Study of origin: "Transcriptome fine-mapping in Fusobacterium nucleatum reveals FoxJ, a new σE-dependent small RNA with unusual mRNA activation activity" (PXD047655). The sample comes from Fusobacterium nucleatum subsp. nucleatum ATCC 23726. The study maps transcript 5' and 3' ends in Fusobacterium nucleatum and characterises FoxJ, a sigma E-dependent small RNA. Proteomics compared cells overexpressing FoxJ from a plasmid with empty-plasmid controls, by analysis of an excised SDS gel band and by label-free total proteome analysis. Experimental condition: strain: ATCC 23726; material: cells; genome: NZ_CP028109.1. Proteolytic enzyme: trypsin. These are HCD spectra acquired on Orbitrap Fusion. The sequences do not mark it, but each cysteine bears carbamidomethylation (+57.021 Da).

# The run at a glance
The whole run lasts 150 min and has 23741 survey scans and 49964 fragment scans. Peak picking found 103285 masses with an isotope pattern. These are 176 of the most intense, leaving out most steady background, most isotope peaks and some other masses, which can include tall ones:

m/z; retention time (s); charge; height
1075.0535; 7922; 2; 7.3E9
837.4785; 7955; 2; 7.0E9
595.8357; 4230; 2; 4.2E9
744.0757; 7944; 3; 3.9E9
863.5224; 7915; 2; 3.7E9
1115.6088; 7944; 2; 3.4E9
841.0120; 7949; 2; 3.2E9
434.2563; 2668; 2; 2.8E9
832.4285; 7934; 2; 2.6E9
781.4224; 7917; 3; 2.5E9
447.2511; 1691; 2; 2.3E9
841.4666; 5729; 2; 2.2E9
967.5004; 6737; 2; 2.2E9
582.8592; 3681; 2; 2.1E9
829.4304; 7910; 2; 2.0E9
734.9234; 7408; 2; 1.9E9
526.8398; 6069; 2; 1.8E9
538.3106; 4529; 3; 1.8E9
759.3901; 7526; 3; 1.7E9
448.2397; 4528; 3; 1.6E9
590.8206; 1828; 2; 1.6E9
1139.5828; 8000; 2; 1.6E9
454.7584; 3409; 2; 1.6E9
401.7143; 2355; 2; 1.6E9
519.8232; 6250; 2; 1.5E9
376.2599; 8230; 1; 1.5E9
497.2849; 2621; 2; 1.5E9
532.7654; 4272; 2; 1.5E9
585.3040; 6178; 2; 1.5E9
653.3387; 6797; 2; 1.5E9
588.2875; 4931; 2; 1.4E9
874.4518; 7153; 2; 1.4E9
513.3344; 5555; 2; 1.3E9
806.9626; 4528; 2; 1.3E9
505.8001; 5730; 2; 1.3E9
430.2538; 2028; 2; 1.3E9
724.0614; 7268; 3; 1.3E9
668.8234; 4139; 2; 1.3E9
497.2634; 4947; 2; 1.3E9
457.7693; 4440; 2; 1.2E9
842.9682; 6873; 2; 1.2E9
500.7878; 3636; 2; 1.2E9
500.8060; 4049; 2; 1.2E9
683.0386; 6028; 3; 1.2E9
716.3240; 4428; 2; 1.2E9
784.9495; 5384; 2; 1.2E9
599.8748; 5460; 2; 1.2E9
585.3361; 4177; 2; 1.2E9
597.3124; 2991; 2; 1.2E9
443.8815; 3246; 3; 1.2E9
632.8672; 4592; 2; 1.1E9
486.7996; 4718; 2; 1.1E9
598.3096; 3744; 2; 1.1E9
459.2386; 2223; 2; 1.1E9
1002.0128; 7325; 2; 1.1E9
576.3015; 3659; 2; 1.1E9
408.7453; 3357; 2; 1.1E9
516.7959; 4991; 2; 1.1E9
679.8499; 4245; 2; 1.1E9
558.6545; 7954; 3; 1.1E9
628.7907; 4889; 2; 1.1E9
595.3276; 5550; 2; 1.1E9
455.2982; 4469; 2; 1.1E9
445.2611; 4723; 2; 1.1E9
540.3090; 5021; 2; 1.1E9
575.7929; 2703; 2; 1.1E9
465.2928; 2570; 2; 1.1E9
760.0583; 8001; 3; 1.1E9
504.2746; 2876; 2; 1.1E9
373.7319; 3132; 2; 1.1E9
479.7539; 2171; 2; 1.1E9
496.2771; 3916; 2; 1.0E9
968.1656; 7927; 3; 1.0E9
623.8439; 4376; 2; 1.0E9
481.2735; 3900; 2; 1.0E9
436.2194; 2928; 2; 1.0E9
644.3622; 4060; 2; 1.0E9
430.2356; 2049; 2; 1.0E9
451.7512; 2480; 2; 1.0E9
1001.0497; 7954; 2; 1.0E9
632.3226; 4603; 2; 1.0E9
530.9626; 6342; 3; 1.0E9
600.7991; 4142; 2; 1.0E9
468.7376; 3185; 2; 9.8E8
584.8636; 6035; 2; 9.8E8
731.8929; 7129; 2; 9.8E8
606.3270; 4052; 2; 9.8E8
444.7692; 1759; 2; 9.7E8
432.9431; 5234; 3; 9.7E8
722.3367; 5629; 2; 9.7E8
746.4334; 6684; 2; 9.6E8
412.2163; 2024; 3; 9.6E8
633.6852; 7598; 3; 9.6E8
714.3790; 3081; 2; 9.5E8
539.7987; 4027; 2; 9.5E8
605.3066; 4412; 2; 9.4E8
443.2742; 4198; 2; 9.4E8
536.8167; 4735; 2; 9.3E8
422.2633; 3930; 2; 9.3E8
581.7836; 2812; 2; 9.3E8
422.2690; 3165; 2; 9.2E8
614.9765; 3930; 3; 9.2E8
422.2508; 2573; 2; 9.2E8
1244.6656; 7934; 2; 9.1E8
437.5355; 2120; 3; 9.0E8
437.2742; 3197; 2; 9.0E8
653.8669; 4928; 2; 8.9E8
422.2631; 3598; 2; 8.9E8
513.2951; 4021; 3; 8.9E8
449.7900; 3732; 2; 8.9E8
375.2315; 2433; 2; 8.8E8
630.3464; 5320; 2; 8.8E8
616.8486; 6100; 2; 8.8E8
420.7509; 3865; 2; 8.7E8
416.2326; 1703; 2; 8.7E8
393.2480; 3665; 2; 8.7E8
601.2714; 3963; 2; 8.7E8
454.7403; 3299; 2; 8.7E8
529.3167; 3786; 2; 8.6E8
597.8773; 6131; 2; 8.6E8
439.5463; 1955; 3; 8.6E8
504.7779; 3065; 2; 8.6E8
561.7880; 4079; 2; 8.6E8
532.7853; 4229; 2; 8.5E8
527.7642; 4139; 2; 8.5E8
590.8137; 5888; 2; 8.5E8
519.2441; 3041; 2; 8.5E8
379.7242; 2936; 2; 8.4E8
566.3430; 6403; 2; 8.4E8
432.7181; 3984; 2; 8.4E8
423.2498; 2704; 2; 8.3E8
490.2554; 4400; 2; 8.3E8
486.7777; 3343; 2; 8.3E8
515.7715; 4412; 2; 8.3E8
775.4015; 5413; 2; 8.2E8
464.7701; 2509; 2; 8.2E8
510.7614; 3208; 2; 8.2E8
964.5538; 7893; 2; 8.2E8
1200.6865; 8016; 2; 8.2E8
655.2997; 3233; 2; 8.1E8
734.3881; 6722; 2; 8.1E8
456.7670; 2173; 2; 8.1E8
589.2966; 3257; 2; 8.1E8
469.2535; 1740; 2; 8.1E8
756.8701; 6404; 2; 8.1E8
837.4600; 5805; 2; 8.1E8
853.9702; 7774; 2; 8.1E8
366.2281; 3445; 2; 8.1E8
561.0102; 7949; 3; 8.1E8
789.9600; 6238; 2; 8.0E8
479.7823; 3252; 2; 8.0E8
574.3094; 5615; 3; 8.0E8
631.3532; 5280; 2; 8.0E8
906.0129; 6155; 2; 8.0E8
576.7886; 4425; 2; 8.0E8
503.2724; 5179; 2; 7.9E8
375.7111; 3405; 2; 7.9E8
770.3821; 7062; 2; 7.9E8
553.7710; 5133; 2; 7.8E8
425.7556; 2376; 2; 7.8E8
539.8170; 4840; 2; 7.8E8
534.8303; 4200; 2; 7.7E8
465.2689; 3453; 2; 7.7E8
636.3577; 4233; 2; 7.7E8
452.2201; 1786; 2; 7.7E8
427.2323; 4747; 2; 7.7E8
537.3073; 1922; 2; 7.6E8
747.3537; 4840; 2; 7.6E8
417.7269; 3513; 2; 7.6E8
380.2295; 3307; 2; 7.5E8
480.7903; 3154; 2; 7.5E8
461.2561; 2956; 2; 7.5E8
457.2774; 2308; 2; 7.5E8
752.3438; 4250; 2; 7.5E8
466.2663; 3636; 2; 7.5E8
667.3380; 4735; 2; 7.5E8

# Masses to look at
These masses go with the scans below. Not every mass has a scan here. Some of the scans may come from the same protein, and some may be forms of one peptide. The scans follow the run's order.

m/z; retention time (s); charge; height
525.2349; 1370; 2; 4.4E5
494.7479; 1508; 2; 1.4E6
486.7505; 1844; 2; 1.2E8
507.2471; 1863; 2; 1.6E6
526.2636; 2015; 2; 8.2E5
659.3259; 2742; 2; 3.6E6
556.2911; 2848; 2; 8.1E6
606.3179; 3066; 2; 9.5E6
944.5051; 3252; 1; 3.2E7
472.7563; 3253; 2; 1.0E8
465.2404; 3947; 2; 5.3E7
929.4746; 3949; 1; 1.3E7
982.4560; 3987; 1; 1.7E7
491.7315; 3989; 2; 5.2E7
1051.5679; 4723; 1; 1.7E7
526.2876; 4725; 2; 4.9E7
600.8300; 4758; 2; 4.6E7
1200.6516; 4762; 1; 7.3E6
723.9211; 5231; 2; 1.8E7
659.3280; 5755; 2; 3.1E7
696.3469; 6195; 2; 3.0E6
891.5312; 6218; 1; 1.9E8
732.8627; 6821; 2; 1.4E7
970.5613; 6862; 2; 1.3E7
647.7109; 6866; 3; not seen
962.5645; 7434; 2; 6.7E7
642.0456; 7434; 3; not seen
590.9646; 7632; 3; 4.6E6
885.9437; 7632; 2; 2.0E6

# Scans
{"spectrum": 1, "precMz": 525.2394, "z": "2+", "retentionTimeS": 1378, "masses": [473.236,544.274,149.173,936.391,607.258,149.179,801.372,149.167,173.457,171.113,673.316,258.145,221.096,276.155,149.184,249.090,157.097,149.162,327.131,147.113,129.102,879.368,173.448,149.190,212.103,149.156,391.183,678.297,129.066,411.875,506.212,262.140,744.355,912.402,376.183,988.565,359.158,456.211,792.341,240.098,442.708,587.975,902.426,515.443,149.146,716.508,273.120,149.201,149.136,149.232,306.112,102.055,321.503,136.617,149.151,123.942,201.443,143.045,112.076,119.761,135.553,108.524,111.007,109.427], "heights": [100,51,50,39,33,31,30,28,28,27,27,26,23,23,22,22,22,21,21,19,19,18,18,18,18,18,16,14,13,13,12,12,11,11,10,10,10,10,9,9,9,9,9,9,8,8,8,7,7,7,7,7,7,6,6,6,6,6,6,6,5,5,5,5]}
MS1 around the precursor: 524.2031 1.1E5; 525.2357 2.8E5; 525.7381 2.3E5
Suggested sequence: LGSNATDDEK
Posterior probability: 99%
Competing matches: none
Source protein: Autotransporter beta-domain protein (HMPREF0397_1762, D5REX7)
Peak identities:
| m/z | ion |
|---|---|
| 147.11 | y1 |
| 276.16 | y2 |
| 391.18 | y3 |
| 506.21 | y4 |
| 607.26 | y5 |
| 678.30 | y6 |
| 792.34 | y7 |
| 879.37 | y8 |
| 936.39 | y9 |
| 171.11 | b2 |
| 258.15 | b3 |
| 544.27 | b6 |
| 129.10 | y1-18 |
| 273.12 | int(SNA) |
| 102.06 | Imm-E |

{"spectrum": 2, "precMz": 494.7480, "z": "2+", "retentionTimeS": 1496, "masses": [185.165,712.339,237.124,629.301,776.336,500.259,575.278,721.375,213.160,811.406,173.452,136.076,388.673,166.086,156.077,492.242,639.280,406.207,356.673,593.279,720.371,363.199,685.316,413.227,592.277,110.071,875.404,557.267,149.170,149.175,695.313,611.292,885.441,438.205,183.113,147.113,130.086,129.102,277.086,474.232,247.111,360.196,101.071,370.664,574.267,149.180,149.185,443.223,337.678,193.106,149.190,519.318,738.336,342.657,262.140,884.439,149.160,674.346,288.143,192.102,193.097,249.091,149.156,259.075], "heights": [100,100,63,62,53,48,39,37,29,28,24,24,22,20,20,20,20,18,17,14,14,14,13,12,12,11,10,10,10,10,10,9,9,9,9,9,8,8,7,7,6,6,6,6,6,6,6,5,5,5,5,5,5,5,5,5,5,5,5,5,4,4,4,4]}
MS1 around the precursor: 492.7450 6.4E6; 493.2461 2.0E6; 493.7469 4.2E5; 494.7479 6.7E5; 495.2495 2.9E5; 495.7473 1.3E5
Suggested sequence: IVM[+15.9949]ESTRH
Posterior probability: 99%
Competing matches: none
Source protein: Transcriptional regulator, LysR family (HMPREF0397_1536, D5REA1)
Peak identities:
| m/z | ion |
|---|---|
| 156.08 | y1 |
| 413.23 | y3 |
| 500.26 | y4 |
| 629.30 | y5 |
| 776.34 | y6 |
| 388.67 | y6(2+) |
| 875.40 | y7 |
| 438.21 | y7(2+) |
| 213.16 | b2 |
| 360.20 | b3 |
| 611.29 | y5-18 |
| 712.34 | y6-64 |
| 356.67 | y6-64(2+) |
| 811.41 | y7-64 |
| 406.21 | y7-64(2+) |
| 185.17 | a2 |
| 474.23 | int(ESTR) |
| 110.07 | Imm-H |

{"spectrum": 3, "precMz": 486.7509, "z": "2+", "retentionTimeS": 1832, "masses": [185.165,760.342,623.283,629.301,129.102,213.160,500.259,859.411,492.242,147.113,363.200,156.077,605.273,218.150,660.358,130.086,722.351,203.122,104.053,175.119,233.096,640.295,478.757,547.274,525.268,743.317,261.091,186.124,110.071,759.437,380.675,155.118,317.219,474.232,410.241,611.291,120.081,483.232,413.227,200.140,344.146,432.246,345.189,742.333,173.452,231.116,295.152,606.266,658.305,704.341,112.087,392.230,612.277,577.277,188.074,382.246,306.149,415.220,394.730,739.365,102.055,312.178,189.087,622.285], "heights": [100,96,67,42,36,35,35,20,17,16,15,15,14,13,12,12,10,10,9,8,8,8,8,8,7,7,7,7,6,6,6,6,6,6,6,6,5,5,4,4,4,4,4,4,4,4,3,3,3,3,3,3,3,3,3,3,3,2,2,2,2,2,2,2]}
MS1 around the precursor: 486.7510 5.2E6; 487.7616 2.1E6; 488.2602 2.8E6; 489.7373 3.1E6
Compared with scan 2, the neutral mass is about 15.99 Da lighter. Recurring here: scan 2's b2, y1, y3, y4 and y5. Shifted by that mass, divided by the ion's charge: scan 2's y6 to 760.34, y6(2+) to 380.68, y7 to 859.41.
Suggested sequence: IVMESTRH
Posterior probability: 99%
Competing matches: none
Source protein: Transcriptional regulator, LysR family (HMPREF0397_1536, D5REA1)
Peak identities:
| m/z | ion |
|---|---|
| 156.08 | y1 |
| 312.18 | y2 |
| 413.23 | y3 |
| 500.26 | y4 |
| 629.30 | y5 |
| 760.34 | y6 |
| 380.68 | y6(2+) |
| 859.41 | y7 |
| 213.16 | b2 |
| 295.15 | y2-17 |
| 483.23 | y4-17 |
| 611.29 | y5-18 |
| 612.28 | y5-17 |
| 306.15 | y5-18(2+) |
| 742.33 | y6-18 |
| 743.32 | y6-17 |
| 185.17 | a2 |
| 189.09 | int(ST) |
| 203.12 | int(VM-28) |
| 231.12 | int(VM) |
| 233.10 | int(ME-28) |
| 261.09 | int(ME) |
| 345.19 | int(STR) |
| 474.23 | int(ESTR) |
| 102.06 | Imm-E |
| 104.05 | Imm-M |
| 110.07 | Imm-H |
| 112.09 | Imm-R-17 |

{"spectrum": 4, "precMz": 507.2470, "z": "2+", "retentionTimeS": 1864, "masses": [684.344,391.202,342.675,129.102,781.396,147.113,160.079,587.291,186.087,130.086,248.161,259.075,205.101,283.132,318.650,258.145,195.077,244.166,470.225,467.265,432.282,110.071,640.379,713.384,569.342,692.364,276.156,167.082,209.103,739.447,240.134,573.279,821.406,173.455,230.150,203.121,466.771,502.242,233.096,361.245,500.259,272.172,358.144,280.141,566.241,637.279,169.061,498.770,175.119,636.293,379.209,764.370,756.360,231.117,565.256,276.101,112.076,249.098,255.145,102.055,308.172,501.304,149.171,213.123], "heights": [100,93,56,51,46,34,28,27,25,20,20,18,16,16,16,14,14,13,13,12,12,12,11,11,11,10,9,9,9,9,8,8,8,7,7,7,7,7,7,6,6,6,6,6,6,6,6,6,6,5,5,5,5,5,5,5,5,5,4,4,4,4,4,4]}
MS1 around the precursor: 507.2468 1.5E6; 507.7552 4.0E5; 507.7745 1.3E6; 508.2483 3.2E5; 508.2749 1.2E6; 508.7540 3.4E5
Suggested sequence: MTPPSNNPR
Posterior probability: 99%
Competing matches: none
Source protein: Autotransporter beta-domain protein (HMPREF0397_1762, D5REX7)
Peak identities:
| m/z | ion |
|---|---|
| 175.12 | y1 |
| 272.17 | y2 |
| 500.26 | y4 |
| 587.29 | y5 |
| 684.34 | y6 |
| 342.68 | y6(2+) |
| 781.40 | y7 |
| 391.20 | y7(2+) |
| 233.10 | b2 |
| 255.15 | y2-17 |
| 764.37 | y7-17 |
| 205.10 | a2 |
Likely also present: QM[+15.9949]VAHALTK (2+), giving y1 147.11, y2 248.16, b2 276.10, y3 361.25, y4 432.28, y5 569.34, y6 640.38, y7 739.45

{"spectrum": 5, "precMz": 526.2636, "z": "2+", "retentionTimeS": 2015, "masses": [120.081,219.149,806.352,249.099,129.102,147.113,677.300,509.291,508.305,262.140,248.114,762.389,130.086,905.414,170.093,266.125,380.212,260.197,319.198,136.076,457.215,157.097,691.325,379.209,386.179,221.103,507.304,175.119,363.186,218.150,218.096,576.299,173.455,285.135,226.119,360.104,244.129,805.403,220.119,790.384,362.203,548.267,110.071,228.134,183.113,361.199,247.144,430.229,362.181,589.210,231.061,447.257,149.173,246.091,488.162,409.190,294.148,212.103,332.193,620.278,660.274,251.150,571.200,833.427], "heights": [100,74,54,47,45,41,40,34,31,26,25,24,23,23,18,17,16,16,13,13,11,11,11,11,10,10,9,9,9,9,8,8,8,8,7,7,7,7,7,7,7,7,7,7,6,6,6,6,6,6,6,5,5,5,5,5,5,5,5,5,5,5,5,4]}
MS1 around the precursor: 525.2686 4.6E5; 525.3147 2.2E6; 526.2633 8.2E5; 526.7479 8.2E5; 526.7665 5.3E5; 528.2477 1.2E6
Suggested sequence: RNDAYGIDK
Posterior probability: 99%
Competing matches: none
Source protein: Autotransporter beta-domain protein (HMPREF0397_1762, D5REX7)
Peak identities:
| m/z | ion |
|---|---|
| 147.11 | y1 |
| 262.14 | y2 |
| 386.18 | b3 |
| 457.22 | b4 |
| 620.28 | b5 |
| 677.30 | b6 |
| 790.38 | b7 |
| 905.41 | b8 |
| 129.10 | y1-18 |
| 130.09 | y1-17 |
| 244.13 | y2-18 |
| 660.27 | b6-17 |
| 762.39 | a7 |
| 136.08 | Imm-Y |
Likely also present: FVDDEQTAK (2+), giving y2 218.15, b2 247.14, y3 319.20, y4 447.26, y5 576.30, y6 691.33, y7 806.35

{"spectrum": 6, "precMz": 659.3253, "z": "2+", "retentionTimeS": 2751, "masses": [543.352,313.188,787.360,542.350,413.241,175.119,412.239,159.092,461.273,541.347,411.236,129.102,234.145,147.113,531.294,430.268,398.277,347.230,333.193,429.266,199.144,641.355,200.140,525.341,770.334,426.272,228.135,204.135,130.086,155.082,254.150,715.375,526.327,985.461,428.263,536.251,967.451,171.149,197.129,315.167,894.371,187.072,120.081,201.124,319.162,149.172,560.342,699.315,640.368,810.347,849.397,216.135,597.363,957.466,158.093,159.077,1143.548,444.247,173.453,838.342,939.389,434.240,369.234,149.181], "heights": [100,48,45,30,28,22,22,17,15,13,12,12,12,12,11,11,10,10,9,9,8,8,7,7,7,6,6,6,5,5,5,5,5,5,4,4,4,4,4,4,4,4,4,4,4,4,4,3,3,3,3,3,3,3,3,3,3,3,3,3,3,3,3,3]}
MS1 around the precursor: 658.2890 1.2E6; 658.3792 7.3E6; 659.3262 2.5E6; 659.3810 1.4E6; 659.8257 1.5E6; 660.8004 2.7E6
Suggested sequence: RLEESGDPTWK
Posterior probability: 90%
Competing matches: none
Source protein: Autotransporter beta-domain protein (HMPREF0397_1762, D5REX7)
Peak identities:
| m/z | ion |
|---|---|
| 147.11 | y1 |
| 333.19 | y2 |
| 434.24 | y3 |
| 531.29 | y4 |
| 787.36 | b7 |
| 985.46 | b9 |
| 129.10 | y1-18 |
| 130.09 | y1-17 |
| 770.33 | b7-17 |
| 967.45 | b9-18 |
| 957.47 | a9 |
| 159.09 | Imm-W |

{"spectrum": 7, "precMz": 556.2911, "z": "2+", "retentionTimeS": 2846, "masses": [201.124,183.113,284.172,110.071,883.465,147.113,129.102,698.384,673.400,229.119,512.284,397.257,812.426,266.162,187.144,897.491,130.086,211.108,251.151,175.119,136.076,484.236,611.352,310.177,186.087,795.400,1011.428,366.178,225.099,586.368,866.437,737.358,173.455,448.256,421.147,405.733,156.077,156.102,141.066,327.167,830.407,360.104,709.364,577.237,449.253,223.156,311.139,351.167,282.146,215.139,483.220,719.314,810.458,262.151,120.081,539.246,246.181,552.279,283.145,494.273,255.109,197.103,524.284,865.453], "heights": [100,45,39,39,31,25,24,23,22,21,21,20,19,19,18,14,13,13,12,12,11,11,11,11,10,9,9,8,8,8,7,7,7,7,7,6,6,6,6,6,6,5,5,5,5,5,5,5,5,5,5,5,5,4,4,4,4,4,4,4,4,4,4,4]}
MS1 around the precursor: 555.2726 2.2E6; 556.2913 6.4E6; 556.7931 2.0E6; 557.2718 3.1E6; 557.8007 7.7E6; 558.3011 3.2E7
Suggested sequence: EVANSVDLHK
Posterior probability: 99%
Competing matches: none
Source protein: Leucine-rich repeat domain-containing protein (HMPREF0397_0753, D5RC18)
Peak identities:
| m/z | ion |
|---|---|
| 147.11 | y1 |
| 284.17 | y2 |
| 397.26 | y3 |
| 512.28 | y4 |
| 611.35 | y5 |
| 698.38 | y6 |
| 812.43 | y7 |
| 883.47 | y8 |
| 229.12 | b2 |
| 129.10 | y1-18 |
| 130.09 | y1-17 |
| 266.16 | y2-18 |
| 494.27 | y4-18 |
| 795.40 | y7-17 |
| 865.45 | y8-18 |
| 866.44 | y8-17 |
| 211.11 | b2-18 |
| 282.15 | b3-18 |
| 483.22 | b5-18 |
| 201.12 | a2 |
| 186.09 | int(AN) |
| 223.16 | int(LH-28) |
| 251.15 | int(LH) |
| 366.18 | int(DLH) |
| 110.07 | Imm-H |

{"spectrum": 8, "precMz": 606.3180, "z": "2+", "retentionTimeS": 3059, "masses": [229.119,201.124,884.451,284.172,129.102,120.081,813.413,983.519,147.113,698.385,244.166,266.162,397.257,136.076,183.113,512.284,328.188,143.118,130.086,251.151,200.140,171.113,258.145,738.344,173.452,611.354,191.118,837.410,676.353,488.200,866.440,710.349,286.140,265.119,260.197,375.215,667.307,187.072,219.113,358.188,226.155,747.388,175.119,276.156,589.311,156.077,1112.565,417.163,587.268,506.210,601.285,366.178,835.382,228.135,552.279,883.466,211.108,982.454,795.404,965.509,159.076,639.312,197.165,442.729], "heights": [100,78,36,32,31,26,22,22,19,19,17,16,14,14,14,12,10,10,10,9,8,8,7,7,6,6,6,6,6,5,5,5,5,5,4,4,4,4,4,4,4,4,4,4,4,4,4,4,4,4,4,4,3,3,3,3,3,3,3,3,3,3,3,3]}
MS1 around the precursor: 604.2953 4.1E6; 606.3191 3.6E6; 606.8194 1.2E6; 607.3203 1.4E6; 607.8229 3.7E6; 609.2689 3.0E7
Against scan 7, this peptide measures about 100.05 Da heavier. The peaks in common include scan 7's y1, y2, y3, y4, y5 and y6. Moved by the same mass: that scan's y8 to 983.52 (y9 here).
Suggested sequence: VEVAN[+0.9840]SVDLHK
Posterior probability: 99%
Competing matches: none
Source protein: Leucine-rich repeat domain-containing protein (HMPREF0397_0753, D5RC18)
Peak identities:
| m/z | ion |
|---|---|
| 147.11 | y1 |
| 284.17 | y2 |
| 397.26 | y3 |
| 512.28 | y4 |
| 611.35 | y5 |
| 698.39 | y6 |
| 813.41 | y7 |
| 884.45 | y8 |
| 442.73 | y8(2+) |
| 983.52 | y9 |
| 1112.57 | y10 |
| 229.12 | b2 |
| 328.19 | b3 |
| 601.29 | b6 |
| 129.10 | y1-18 |
| 130.09 | y1-17 |
| 266.16 | y2-18 |
| 795.40 | y7-18 |
| 866.44 | y8-18 |
| 965.51 | y9-18 |
| 211.11 | b2-18 |
| 201.12 | a2 |
| 143.12 | int(VA-28) |
| 159.08 | int(AN[+0.9840]-28) |
| 171.11 | int(VA) |
| 187.07 | int(AN[+0.9840]) |
| 251.15 | int(LH) |
| 286.14 | int(VAN[+0.9840]) |
| 366.18 | int(DLH) |
| 417.16 | int(N[+0.9840]SVD) |

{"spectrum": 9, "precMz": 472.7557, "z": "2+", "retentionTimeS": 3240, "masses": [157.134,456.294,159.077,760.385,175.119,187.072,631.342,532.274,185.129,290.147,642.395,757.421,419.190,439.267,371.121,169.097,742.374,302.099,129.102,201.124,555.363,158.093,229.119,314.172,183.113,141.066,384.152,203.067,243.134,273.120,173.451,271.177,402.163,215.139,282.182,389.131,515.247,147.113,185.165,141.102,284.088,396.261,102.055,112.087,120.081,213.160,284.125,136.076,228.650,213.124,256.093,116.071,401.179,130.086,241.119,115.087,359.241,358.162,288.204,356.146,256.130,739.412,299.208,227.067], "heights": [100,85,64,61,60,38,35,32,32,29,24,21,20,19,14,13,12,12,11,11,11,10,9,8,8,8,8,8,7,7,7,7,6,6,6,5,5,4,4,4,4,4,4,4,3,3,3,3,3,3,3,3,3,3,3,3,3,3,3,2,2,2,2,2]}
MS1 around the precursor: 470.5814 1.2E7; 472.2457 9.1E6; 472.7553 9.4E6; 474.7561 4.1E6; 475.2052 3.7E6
Suggested sequence: AIEVIEDR
Posterior probability: 99%
Competing matches: none
Source protein: Transcriptional regulator, LysR family (HMPREF0397_1536, D5REA1)
Peak identities:
| m/z | ion |
|---|---|
| 175.12 | y1 |
| 290.15 | y2 |
| 419.19 | y3 |
| 532.27 | y4 |
| 631.34 | y5 |
| 760.39 | y6 |
| 185.13 | b2 |
| 314.17 | b3 |
| 158.09 | y1-17 |
| 273.12 | y2-17 |
| 401.18 | y3-18 |
| 402.16 | y3-17 |
| 515.25 | y4-17 |
| 742.37 | y6-18 |
| 157.13 | a2 |
| 185.17 | int(VI-28) |
| 201.12 | int(EV-28) |
| 213.16 | int(VI) |
| 215.14 | int(IE-28) |
| 229.12 | int(EV) |
| 243.13 | int(IE) |
| 358.16 | int(IED) |
| 102.06 | Imm-E |
| 112.09 | Imm-R-17 |
Likely also present: DADSVPALR (2+), giving b2 187.07, y2 288.20, b3 302.10, y3 359.24, b4 389.13, y4 456.29, y5 555.36, y6 642.40, y7 757.42

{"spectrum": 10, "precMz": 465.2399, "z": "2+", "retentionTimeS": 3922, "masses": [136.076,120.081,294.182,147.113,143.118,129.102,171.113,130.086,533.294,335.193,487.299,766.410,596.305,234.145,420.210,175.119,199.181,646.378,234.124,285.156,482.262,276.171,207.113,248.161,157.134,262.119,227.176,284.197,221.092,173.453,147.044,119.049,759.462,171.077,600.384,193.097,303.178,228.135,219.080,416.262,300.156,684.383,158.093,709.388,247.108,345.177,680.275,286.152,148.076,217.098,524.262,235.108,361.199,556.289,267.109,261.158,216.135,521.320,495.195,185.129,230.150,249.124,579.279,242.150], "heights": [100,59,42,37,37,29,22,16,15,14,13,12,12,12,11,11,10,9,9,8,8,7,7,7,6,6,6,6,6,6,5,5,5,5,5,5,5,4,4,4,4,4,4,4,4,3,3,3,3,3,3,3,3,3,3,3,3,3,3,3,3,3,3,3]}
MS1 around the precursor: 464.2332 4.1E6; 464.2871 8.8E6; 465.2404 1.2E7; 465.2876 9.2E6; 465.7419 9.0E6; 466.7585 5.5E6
Suggested sequence: YGINFSTK
Posterior probability: 99%
Competing matches: none
Source protein: Transcriptional regulator, LysR family (HMPREF0397_1536, D5REA1)
Peak identities:
| m/z | ion |
|---|---|
| 147.11 | y1 |
| 248.16 | y2 |
| 335.19 | y3 |
| 482.26 | y4 |
| 596.31 | y5 |
| 709.39 | y6 |
| 766.41 | y7 |
| 221.09 | b2 |
| 129.10 | y1-18 |
| 130.09 | y1-17 |
| 230.15 | y2-18 |
| 579.28 | y5-17 |
| 193.10 | a2 |
| 207.11 | int(FS-28) |
| 217.10 | int(FS-18) |
| 228.14 | int(IN) |
| 234.12 | int(NF-28) |
| 235.11 | int(FS) |
| 262.12 | int(NF) |
| 285.16 | int(GIN) |
| 120.08 | Imm-F |
| 136.08 | Imm-Y |
Likely also present: AVIILGESK (2+), giving b2 171.11, y2 234.15, b3 284.20, y4 420.21, y5 533.29, y6 646.38, y7 759.46

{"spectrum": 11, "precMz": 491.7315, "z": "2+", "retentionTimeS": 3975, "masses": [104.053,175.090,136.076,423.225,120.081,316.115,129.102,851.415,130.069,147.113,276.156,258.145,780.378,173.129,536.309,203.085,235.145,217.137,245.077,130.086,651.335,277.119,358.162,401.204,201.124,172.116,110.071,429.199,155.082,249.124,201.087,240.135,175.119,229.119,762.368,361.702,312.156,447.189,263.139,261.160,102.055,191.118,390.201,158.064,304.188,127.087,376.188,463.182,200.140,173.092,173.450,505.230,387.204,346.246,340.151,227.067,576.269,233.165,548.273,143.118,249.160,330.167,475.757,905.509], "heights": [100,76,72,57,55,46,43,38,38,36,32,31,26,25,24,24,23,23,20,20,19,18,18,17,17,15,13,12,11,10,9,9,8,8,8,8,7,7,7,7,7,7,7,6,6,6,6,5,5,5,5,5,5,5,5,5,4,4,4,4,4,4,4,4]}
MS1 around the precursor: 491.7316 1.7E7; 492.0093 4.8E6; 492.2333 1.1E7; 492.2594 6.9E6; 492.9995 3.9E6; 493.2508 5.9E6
Suggested sequence: MAEDIFEK
Posterior probability: 99%
Competing matches: none
Source protein: Transcriptional regulator, LysR family (HMPREF0397_1536, D5REA1)
Peak identities:
| m/z | ion |
|---|---|
| 147.11 | y1 |
| 276.16 | y2 |
| 423.23 | y3 |
| 536.31 | y4 |
| 651.34 | y5 |
| 780.38 | y6 |
| 851.42 | y7 |
| 203.09 | b2 |
| 129.10 | y1-18 |
| 130.09 | y1-17 |
| 258.15 | y2-18 |
| 762.37 | y6-18 |
| 175.09 | a2 |
| 173.09 | int(AE-28) |
| 201.09 | int(AE) |
| 201.12 | int(DI-28) |
| 227.07 | int(ED-18) |
| 229.12 | int(DI) |
| 233.17 | int(IF-28) |
| 245.08 | int(ED) |
| 249.12 | int(FE-28) |
| 261.16 | int(IF) |
| 277.12 | int(FE) |
| 316.12 | int(AED) |
| 340.15 | int(EDI-18) |
| 358.16 | int(EDI) |
| 376.19 | int(DIF) |
| 390.20 | int(IFE) |
| 429.20 | int(AEDI) |
| 505.23 | int(EDIF) |
| 102.06 | Imm-E |
| 104.05 | Imm-M |
| 120.08 | Imm-F |

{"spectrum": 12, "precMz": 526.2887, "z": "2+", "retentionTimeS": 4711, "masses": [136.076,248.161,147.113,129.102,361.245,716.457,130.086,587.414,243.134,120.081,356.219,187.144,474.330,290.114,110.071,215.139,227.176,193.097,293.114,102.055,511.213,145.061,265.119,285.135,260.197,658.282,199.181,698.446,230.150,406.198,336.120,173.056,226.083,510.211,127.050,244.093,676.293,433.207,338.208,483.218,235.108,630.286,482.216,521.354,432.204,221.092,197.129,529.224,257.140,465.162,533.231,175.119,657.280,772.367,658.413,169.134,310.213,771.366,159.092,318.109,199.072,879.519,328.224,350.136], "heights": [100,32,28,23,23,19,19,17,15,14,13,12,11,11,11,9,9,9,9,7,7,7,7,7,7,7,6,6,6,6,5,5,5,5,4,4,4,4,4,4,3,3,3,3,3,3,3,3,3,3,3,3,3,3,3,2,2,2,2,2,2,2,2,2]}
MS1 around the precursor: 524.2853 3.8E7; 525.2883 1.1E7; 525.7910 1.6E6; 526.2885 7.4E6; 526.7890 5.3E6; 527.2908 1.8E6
Suggested sequence: DGYELIITK
Posterior probability: 99%
Competing matches: none
Source protein: Transcriptional regulator, LysR family (HMPREF0397_1536, D5REA1)
Peak identities:
| m/z | ion |
|---|---|
| 147.11 | y1 |
| 248.16 | y2 |
| 361.25 | y3 |
| 474.33 | y4 |
| 587.41 | y5 |
| 716.46 | y6 |
| 879.52 | y7 |
| 173.06 | b2 |
| 336.12 | b3 |
| 465.16 | b4 |
| 129.10 | y1-18 |
| 130.09 | y1-17 |
| 230.15 | y2-18 |
| 698.45 | y6-18 |
| 318.11 | b3-18 |
| 145.06 | a2 |
| 187.14 | int(IT-28) |
| 193.10 | int(GY-28) |
| 197.13 | int(IT-18) |
| 199.18 | int(LI-28) |
| 215.14 | int(IT) |
| 221.09 | int(GY) |
| 227.18 | int(LI) |
| 243.13 | int(EL) |
| 265.12 | int(YE-28) |
| 293.11 | int(YE) |
| 310.21 | int(IIT-18) |
| 328.22 | int(IIT) |
| 338.21 | int(ELI-18) |
| 350.14 | int(GYE) |
| 356.22 | int(ELI) |
| 406.20 | int(YEL) |
| 102.06 | Imm-E |
| 136.08 | Imm-Y |

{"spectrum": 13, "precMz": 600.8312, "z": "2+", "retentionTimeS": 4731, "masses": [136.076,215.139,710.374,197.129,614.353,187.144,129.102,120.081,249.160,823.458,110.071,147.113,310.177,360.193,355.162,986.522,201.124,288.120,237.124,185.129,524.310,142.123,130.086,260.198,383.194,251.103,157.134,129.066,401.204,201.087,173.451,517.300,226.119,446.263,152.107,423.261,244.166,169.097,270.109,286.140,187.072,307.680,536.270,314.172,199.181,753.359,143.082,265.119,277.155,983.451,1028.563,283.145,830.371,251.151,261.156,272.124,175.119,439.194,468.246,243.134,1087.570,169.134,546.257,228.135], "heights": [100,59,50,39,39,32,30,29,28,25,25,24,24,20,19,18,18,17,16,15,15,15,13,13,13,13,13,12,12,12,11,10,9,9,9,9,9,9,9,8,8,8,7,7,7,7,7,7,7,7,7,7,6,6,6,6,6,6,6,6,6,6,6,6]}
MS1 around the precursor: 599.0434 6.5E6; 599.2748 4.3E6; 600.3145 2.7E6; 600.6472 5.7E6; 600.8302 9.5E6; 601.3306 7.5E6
Suggested sequence: LTYIGETLYK
Posterior probability: 99%
Competing matches: none
Source protein: Transcriptional regulator, LysR family (HMPREF0397_1536, D5REA1)
Peak identities:
| m/z | ion |
|---|---|
| 147.11 | y1 |
| 310.18 | y2 |
| 423.26 | y3 |
| 524.31 | y4 |
| 710.37 | y6 |
| 823.46 | y7 |
| 986.52 | y8 |
| 1087.57 | y9 |
| 215.14 | b2 |
| 129.10 | y1-18 |
| 130.09 | y1-17 |
| 197.13 | b2-18 |
| 360.19 | b3-18 |
| 187.14 | a2 |
| 187.07 | int(GE) |
| 237.12 | int(TY-28) |
| 249.16 | int(YI-28) |
| 265.12 | int(TY) |
| 270.11 | int(GET-18) |
| 277.16 | int(YI) |
| 288.12 | int(GET) |
| 401.20 | int(IGET) |
| 136.08 | Imm-Y |

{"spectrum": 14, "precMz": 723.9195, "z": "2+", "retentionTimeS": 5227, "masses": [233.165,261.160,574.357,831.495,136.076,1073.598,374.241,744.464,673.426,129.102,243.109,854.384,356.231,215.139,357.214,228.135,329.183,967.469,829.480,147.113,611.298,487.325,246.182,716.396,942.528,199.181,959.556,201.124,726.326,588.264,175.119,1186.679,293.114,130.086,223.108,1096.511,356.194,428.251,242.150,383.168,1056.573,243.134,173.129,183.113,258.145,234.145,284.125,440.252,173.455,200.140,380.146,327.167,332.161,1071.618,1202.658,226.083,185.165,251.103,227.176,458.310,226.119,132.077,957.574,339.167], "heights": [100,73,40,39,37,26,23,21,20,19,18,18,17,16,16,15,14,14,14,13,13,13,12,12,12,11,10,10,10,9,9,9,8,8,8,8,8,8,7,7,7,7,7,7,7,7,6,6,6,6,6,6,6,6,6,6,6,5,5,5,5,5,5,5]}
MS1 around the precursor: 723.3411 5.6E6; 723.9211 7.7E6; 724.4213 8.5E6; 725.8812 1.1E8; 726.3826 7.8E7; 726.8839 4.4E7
Suggested sequence: LFINQSAVSIQVK
Posterior probability: 99%
Competing matches: none
Source protein: Transcriptional regulator, LysR family (HMPREF0397_1536, D5REA1)
Peak identities:
| m/z | ion |
|---|---|
| 147.11 | y1 |
| 246.18 | y2 |
| 487.33 | y4 |
| 574.36 | y5 |
| 673.43 | y6 |
| 744.46 | y7 |
| 831.50 | y8 |
| 959.56 | y9 |
| 1186.68 | y11 |
| 261.16 | b2 |
| 374.24 | b3 |
| 1073.60 | b10 |
| 129.10 | y1-18 |
| 130.09 | y1-17 |
| 357.21 | y3-17 |
| 942.53 | y9-17 |
| 356.23 | b3-18 |
| 1056.57 | b10-17 |
| 233.17 | a2 |
| 173.13 | int(SI-28) |
| 183.11 | int(SI-18) |
| 200.14 | int(IN-28) |
| 201.12 | int(SI) |
| 228.14 | int(IN) |
| 242.15 | int(IQ) |
| 243.11 | int(NQ) |
| 258.15 | int(SAV) |
| 329.18 | int(SIQ) |
| 356.19 | int(INQ) |
| 428.25 | int(VSIQ) |
Likely also present: EIMNKLEELGIR (2+), giving y1 175.12, b2 243.13, y4 458.31, y6 716.40, y7 829.48, y8 957.57, y9 1071.62, y10 1202.66

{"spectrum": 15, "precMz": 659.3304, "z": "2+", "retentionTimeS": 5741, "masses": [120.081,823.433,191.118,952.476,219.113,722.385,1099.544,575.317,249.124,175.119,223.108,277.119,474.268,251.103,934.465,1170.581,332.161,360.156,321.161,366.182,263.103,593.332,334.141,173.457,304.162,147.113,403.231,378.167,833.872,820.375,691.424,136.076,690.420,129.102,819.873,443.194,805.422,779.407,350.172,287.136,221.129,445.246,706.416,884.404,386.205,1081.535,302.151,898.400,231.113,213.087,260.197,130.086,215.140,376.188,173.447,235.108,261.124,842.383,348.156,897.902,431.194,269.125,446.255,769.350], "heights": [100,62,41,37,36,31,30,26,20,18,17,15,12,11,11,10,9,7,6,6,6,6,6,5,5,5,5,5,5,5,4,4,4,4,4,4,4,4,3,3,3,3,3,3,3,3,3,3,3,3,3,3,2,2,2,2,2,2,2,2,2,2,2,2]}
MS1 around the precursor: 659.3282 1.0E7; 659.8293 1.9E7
Suggested sequence: FAFETFTAVER
Posterior probability: 99%
Competing matches: none
Source protein: Leucine-rich repeat domain-containing protein (HMPREF0397_0753, D5RC18)
Peak identities:
| m/z | ion |
|---|---|
| 175.12 | y1 |
| 304.16 | y2 |
| 403.23 | y3 |
| 474.27 | y4 |
| 575.32 | y5 |
| 722.39 | y6 |
| 823.43 | y7 |
| 952.48 | y8 |
| 1099.54 | y9 |
| 1170.58 | y10 |
| 219.11 | b2 |
| 366.18 | b3 |
| 287.14 | y2-17 |
| 386.21 | y3-17 |
| 805.42 | y7-18 |
| 934.47 | y8-18 |
| 1081.54 | y9-18 |
| 191.12 | a2 |
| 221.13 | int(TF-28) |
| 231.11 | int(TF-18) |
| 249.12 | int(TF) |
| 277.12 | int(FE) |
| 332.16 | int(TFT-18) |
| 348.16 | int(AFE) |
| 350.17 | int(TFT) |
| 360.16 | int(FET-18) |
| 378.17 | int(FET) |
| 120.08 | Imm-F |

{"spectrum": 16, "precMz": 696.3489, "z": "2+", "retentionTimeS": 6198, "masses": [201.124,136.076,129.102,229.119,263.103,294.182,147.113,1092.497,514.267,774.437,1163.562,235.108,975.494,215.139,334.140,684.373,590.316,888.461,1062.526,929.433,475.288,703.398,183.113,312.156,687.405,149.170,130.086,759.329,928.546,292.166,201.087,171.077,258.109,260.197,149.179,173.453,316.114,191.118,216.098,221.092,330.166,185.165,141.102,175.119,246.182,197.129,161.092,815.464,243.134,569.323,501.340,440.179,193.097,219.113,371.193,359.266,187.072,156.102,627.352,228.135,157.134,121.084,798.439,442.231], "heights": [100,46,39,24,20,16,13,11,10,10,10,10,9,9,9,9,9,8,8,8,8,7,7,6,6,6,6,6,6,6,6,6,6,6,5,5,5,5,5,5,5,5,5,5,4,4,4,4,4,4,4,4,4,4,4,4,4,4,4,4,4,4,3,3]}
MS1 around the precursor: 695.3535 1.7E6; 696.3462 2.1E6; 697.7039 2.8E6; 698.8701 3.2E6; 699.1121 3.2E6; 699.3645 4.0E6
Suggested sequence: DITSSGFGLGYKF
Posterior probability: 85%
Competing matches: DITSSGFGIGYKF (15%)
Source protein: Autotransporter beta-domain protein (HMPREF0397_1762, D5REX7)
Peak identities (first sequence):
| m/z | ion |
|---|---|
| 294.18 | y2 |
| 514.27 | y4 |
| 627.35 | y5 |
| 684.37 | y6 |
| 888.46 | y8 |
| 975.49 | y9 |
| 1062.53 | y10 |
| 229.12 | b2 |
| 330.17 | b3 |
| 312.16 | b3-18 |
| 201.12 | a2 |
| 197.13 | int(IT-18) |
| 215.14 | int(IT) |
| 228.14 | int(GLG) |
| 292.17 | int(YK) |
| 136.08 | Imm-Y |
Likely also present: YGITREEQDAFALDSQLK (3+), giving y1 147.11, b2 221.09, y2 260.20, y4 475.29, y5 590.32, y6 703.40, y7 774.44, b9 1092.50

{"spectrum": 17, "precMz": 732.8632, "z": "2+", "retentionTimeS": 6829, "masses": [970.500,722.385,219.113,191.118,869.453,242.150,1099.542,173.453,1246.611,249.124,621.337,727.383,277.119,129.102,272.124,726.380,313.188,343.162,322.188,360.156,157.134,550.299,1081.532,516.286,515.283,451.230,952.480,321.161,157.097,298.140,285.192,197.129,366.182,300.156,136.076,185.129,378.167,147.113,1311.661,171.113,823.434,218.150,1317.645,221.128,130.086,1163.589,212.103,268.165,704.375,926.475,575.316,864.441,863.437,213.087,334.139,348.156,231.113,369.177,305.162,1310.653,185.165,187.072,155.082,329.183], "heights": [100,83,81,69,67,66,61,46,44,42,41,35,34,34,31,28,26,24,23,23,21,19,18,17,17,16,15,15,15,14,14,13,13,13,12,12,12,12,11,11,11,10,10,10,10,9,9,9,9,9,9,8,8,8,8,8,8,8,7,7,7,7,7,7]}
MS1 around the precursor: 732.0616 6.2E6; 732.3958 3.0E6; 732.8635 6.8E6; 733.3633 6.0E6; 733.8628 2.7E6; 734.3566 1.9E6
Against scan 15, the neutral mass is about 147.07 Da heavier. Recurring here: scan 15's b2 and b3. Shifted by that mass: scan 15's y1 to 322.19 (y2 here), y2 to 451.23 (y3 here), y3 to 550.30 (y4 here), y4 to 621.34 (y5 here), y5 to 722.39 (y6 here).
Suggested sequence: FAFETFTAVERF
Posterior probability: 99%
Competing matches: none
Source protein: Leucine-rich repeat domain-containing protein (HMPREF0397_0753, D5RC18)
Peak identities:
| m/z | ion |
|---|---|
| 322.19 | y2 |
| 451.23 | y3 |
| 550.30 | y4 |
| 621.34 | y5 |
| 722.39 | y6 |
| 869.45 | y7 |
| 970.50 | y8 |
| 1099.54 | y9 |
| 1246.61 | y10 |
| 1317.65 | y11 |
| 219.11 | b2 |
| 366.18 | b3 |
| 305.16 | y2-17 |
| 704.38 | y6-18 |
| 1081.53 | y9-18 |
| 191.12 | a2 |
| 171.11 | int(AV) |
| 221.13 | int(TF-28) |
| 231.11 | int(TF-18) |
| 249.12 | int(TF) |
| 277.12 | int(FE) |
| 300.16 | int(AVE) |
| 348.16 | int(AFE) |
| 360.16 | int(FET-18) |
| 378.17 | int(FET) |

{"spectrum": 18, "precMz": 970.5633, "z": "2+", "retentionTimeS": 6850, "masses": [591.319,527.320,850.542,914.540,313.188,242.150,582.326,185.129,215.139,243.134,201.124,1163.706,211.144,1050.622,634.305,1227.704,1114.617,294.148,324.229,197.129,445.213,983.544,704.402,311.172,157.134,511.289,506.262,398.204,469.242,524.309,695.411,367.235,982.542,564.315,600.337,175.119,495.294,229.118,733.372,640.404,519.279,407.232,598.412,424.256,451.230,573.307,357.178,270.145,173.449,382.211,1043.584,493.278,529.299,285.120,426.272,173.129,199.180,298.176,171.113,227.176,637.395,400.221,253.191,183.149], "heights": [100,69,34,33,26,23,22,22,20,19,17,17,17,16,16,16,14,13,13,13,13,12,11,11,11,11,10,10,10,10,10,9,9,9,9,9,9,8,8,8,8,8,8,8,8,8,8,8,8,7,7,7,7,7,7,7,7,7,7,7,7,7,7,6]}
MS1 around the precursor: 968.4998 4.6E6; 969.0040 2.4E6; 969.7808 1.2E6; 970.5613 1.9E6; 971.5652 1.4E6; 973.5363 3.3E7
Suggested sequence: IAIGASSIIAEPLLPSLM[+15.9949]K
Posterior probability: 99%
Competing matches: none
Source protein: Transcriptional regulator, LysR family (HMPREF0397_1536, D5REA1)
Peak identities:
| m/z | ion |
|---|---|
| 294.15 | y2 |
| 407.23 | y3 |
| 591.32 | y5 |
| 704.40 | y6 |
| 914.54 | y8 |
| 1043.58 | y9 |
| 1114.62 | y10 |
| 1227.70 | y11 |
| 185.13 | b2 |
| 426.27 | b5 |
| 600.34 | b7 |
| 527.32 | y5-64 |
| 573.31 | y5-18 |
| 640.40 | y6-64 |
| 850.54 | y8-64 |
| 1050.62 | y10-64 |
| 1163.71 | y11-64 |
| 495.29 | b6-18 |
| 582.33 | b7-18 |
| 695.41 | b8-18 |
| 157.13 | a2 |
| 242.15 | int(AIG) |
| 298.18 | int(LPS) |
| 313.19 | int(AIGA) |
| 324.23 | int(PLL) |
| 445.21 | int(PSLM[+15.9949]) |

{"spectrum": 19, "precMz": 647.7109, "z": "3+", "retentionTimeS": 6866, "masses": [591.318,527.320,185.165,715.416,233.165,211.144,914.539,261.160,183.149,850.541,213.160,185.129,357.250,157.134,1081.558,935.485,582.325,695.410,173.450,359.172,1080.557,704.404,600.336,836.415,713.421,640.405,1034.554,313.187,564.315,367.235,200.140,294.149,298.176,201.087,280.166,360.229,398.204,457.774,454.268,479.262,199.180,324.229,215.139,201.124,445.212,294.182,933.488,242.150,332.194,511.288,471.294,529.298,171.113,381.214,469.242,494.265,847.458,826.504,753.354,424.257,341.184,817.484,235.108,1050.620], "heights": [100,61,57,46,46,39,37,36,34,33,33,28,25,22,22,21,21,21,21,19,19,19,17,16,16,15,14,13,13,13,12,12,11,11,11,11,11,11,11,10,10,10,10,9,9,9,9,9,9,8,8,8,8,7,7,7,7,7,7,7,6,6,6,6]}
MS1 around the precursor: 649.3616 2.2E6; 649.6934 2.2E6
Suggested sequence: IAIGASSIIAEPLLPSLM[+15.9949]K picked at isotope +1
Posterior probability: 99%
Competing matches: none
Source protein: Transcriptional regulator, LysR family (HMPREF0397_1536, D5REA1)
Peak identities:
| m/z | ion |
|---|---|
| 294.15 | y2 |
| 494.27 | y4 |
| 591.32 | y5 |
| 704.40 | y6 |
| 817.48 | y7 |
| 914.54 | y8 |
| 457.77 | y8(2+) |
| 185.13 | b2 |
| 600.34 | b7 |
| 713.42 | b8 |
| 826.50 | b9 |
| 527.32 | y5-64 |
| 640.41 | y6-64 |
| 850.54 | y8-64 |
| 1050.62 | y10-64 |
| 582.33 | b7-18 |
| 695.41 | b8-18 |
| 157.13 | a2 |
| 242.15 | int(AIG) |
| 280.17 | int(LPS-18) |
| 298.18 | int(LPS) |
| 313.19 | int(AIGA) |
| 324.23 | int(PLL) |
| 445.21 | int(PSLM[+15.9949]) |

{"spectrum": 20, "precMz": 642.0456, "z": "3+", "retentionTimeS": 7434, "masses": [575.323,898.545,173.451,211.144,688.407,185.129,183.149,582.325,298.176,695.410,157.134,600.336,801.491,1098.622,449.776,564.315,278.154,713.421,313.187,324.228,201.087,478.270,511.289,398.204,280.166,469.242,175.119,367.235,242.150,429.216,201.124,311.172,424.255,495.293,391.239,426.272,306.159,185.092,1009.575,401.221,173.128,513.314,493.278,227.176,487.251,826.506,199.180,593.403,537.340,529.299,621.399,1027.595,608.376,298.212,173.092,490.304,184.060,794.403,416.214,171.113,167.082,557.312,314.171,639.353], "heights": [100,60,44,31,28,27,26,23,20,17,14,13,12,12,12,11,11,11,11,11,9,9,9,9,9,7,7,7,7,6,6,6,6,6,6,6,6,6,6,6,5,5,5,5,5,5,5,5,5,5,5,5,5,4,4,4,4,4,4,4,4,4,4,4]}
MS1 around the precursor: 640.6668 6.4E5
Compared with scan 18, the neutral mass is about 16.00 Da lighter. Recurring here: that scan's b2, b5 and b7. Moved by the same mass: scan 18's y2 to 278.15, y3 to 391.24, y5 to 575.32, y6 to 688.41, y8 to 898.55.
Suggested sequence: IAIGASSIIAEPLLPSLMK
Posterior probability: 99%
Competing matches: none
Source protein: Transcriptional regulator, LysR family (HMPREF0397_1536, D5REA1)
Peak identities:
| m/z | ion |
|---|---|
| 278.15 | y2 |
| 391.24 | y3 |
| 478.27 | y4 |
| 575.32 | y5 |
| 688.41 | y6 |
| 801.49 | y7 |
| 898.55 | y8 |
| 449.78 | y8(2+) |
| 1027.60 | y9 |
| 1098.62 | y10 |
| 185.13 | b2 |
| 298.21 | b3 |
| 426.27 | b5 |
| 600.34 | b7 |
| 713.42 | b8 |
| 826.51 | b9 |
| 557.31 | y5-18 |
| 1009.58 | y9-18 |
| 495.29 | b6-18 |
| 582.33 | b7-18 |
| 695.41 | b8-18 |
| 157.13 | a2 |
| 167.08 | int(PS-18) |
| 171.11 | int(IG) |
| 173.09 | int(AE-28) |
| 173.13 | int(SI-28) |
| 183.15 | int(PL-28) |
| 185.09 | int(PS) |
| 199.18 | int(II-28) |
| 201.09 | int(AE) |
| 201.12 | int(SI) |
| 211.14 | int(PL) |
| 227.18 | int(II) |
| 242.15 | int(AIG) |
| 280.17 | int(LPS-18) |
| 298.18 | int(LPS) |
| 313.19 | int(AIGA) |
| 314.17 | int(IAE) |
| 324.23 | int(PLL) |
| 429.22 | int(PSLM) |
| 621.40 | int(PLLPSL) |

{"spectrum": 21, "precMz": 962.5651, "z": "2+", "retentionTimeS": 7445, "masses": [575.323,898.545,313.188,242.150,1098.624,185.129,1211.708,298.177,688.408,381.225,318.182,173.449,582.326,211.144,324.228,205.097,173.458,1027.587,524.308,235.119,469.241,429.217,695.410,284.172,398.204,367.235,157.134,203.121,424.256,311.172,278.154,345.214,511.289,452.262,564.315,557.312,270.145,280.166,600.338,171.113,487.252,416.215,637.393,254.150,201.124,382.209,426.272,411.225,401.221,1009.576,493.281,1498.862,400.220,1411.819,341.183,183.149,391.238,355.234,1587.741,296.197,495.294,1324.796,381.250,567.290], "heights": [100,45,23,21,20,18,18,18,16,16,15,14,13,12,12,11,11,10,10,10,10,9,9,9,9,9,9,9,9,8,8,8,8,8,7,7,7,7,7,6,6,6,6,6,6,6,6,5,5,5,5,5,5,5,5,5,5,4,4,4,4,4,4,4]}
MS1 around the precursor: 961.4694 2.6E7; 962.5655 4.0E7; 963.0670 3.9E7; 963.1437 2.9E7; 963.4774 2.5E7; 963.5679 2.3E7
Same neutral mass as scan 20, in a different charge state and at about the same time. Recurring here: that scan's b7, y2, y3, y5, y6, y8, y9 and y10.
Suggested sequence: IAIGASSIIAEPLLPSLMK
Posterior probability: 99%
Competing matches: none
Source protein: Transcriptional regulator, LysR family (HMPREF0397_1536, D5REA1)
Peak identities:
| m/z | ion |
|---|---|
| 278.15 | y2 |
| 391.24 | y3 |
| 575.32 | y5 |
| 688.41 | y6 |
| 898.55 | y8 |
| 1027.59 | y9 |
| 1098.62 | y10 |
| 1211.71 | y11 |
| 1324.80 | y12 |
| 1411.82 | y13 |
| 1498.86 | y14 |
| 185.13 | b2 |
| 355.23 | b4 |
| 426.27 | b5 |
| 600.34 | b7 |
| 557.31 | y5-18 |
| 1009.58 | y9-18 |
| 495.29 | b6-18 |
| 582.33 | b7-18 |
| 695.41 | b8-18 |
| 157.13 | a2 |
| 171.11 | int(IG) |
| 183.15 | int(PL-28) |
| 201.12 | int(SI) |
| 211.14 | int(PL) |
| 242.15 | int(AIG) |
| 280.17 | int(LPS-18) |
| 298.18 | int(LPS) |
| 313.19 | int(AIGA) |
| 324.23 | int(PLL) |
| 411.23 | int(IAEP) |
| 429.22 | int(PSLM) |

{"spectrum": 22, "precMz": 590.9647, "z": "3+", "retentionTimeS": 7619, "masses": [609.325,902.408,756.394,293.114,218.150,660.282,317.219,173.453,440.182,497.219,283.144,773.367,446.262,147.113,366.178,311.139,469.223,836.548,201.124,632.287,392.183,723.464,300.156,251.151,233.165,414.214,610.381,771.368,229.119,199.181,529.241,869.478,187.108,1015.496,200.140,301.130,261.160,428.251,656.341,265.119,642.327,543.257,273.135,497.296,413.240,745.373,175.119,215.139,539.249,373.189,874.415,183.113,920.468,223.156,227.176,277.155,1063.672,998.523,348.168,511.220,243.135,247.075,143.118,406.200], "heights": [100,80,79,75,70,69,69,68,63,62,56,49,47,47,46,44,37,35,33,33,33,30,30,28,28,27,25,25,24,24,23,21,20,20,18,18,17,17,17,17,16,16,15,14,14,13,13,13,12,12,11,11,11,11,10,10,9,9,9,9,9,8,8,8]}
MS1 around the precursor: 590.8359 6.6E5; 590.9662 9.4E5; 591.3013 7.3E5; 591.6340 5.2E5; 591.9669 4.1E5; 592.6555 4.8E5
Suggested sequence: MDLHYLEIFYEVAK
Posterior probability: 99%
Competing matches: none
Source protein: a variant or close relative of Transcriptional regulator, LysR family (HMPREF0397_1536, D5REA1)
Peak identities:
| m/z | ion |
|---|---|
| 147.11 | y1 |
| 218.15 | y2 |
| 317.22 | y3 |
| 446.26 | y4 |
| 609.33 | y5 |
| 756.39 | y6 |
| 869.48 | y7 |
| 998.52 | y8 |
| 247.08 | b2 |
| 497.22 | b4 |
| 660.28 | b5 |
| 773.37 | b6 |
| 902.41 | b7 |
| 1015.50 | b8 |
| 200.14 | y2-18 |
| 201.12 | y2-17 |
| 428.25 | y4-18 |
| 469.22 | a4 |
| 632.29 | a5 |
| 745.37 | a6 |
| 874.42 | a7 |
| 215.14 | int(LE-28) |
| 223.16 | int(LH-28) |
| 229.12 | int(DL) |
| 233.17 | int(IF-28) |
| 243.14 | int(LE) |
| 251.15 | int(LH) |
| 261.16 | int(IF) |
| 265.12 | int(YE-28) |
| 273.14 | int(HY-28) |
| 277.16 | int(YL) |
| 283.14 | int(FY-28) |
| 293.11 | int(YE) |
| 300.16 | int(EVA) |
| 301.13 | int(HY) |
| 311.14 | int(FY) |
| 366.18 | int(DLH) |
| 392.18 | int(YEV) |
| 406.20 | int(YLE) |
| 414.21 | int(LHY) |
| 440.18 | int(FYE) |
| 529.24 | int(DLHY) |
| 539.25 | int(FYEV) |
| 543.26 | int(HYLE) |

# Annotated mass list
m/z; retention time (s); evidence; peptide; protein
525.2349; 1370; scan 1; LGSNATDDEK; Autotransporter beta-domain protein (D5REX7)
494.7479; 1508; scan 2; IVM[+15.9949]ESTRH; Transcriptional regulator, LysR family (D5REA1)
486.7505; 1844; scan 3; IVMESTRH; Transcriptional regulator, LysR family (D5REA1)
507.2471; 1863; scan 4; MTPPSNNPR; Autotransporter beta-domain protein (D5REX7)
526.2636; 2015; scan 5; RNDAYGIDK; Autotransporter beta-domain protein (D5REX7)
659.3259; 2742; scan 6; RLEESGDPTWK; Autotransporter beta-domain protein (D5REX7)
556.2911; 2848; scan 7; EVANSVDLHK; Leucine-rich repeat domain-containing protein (D5RC18)
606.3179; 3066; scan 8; VEVAN[+0.9840]SVDLHK; Leucine-rich repeat domain-containing protein (D5RC18)
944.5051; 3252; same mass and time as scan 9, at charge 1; AIEVIEDR; Transcriptional regulator, LysR family (D5REA1)
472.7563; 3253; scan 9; AIEVIEDR; Transcriptional regulator, LysR family (D5REA1)
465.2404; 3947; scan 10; YGINFSTK; Transcriptional regulator, LysR family (D5REA1)
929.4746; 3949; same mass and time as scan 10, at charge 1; YGINFSTK; Transcriptional regulator, LysR family (D5REA1)
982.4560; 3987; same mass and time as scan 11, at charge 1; MAEDIFEK; Transcriptional regulator, LysR family (D5REA1)
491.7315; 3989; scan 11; MAEDIFEK; Transcriptional regulator, LysR family (D5REA1)
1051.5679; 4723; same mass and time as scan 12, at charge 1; DGYELIITK; Transcriptional regulator, LysR family (D5REA1)
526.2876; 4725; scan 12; DGYELIITK; Transcriptional regulator, LysR family (D5REA1)
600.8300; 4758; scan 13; LTYIGETLYK; Transcriptional regulator, LysR family (D5REA1)
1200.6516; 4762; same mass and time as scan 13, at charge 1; LTYIGETLYK; Transcriptional regulator, LysR family (D5REA1)
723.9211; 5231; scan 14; LFINQSAVSIQVK; Transcriptional regulator, LysR family (D5REA1)
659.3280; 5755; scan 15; FAFETFTAVER; Leucine-rich repeat domain-containing protein (D5RC18)
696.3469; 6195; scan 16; DITSSGFGLGYKF; Autotransporter beta-domain protein (D5REX7)
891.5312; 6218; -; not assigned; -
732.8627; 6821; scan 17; FAFETFTAVERF; Leucine-rich repeat domain-containing protein (D5RC18)
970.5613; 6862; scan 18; IAIGASSIIAEPLLPSLM[+15.9949]K; Transcriptional regulator, LysR family (D5REA1)
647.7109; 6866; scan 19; IAIGASSIIAEPLLPSLM[+15.9949]K picked at isotope +1; Transcriptional regulator, LysR family (D5REA1)
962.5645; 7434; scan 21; IAIGASSIIAEPLLPSLMK; Transcriptional regulator, LysR family (D5REA1)
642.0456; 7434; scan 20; IAIGASSIIAEPLLPSLMK; Transcriptional regulator, LysR family (D5REA1)
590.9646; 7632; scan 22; MDLHYLEIFYEVAK; a variant or close relative of Transcriptional regulator, LysR family (D5REA1)
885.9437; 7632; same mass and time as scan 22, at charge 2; MDLHYLEIFYEVAK; a variant or close relative of Transcriptional regulator, LysR family (D5REA1)

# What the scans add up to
- Scans 1, 4, 5, 6 and 16: 5 peptides of Autotransporter beta-domain protein (HMPREF0397_1762, D5REX7). These scans cover residues 610-619, 633-643, 793-801, 1159-1167 and 1489-1501 of its 1501 residues.
- Scans 2, 3, 9, 10, 11, 12, 13, 14, 18, 19, 20, 21 and 22: 9 peptides of Transcriptional regulator, LysR family (HMPREF0397_1536, D5REA1) or of its close relatives.
- Scans 7, 8, 15 and 17: 4 peptides of Leucine-rich repeat domain-containing protein (HMPREF0397_0753, D5RC18). These scans cover residues 175-197 of its 197 residues.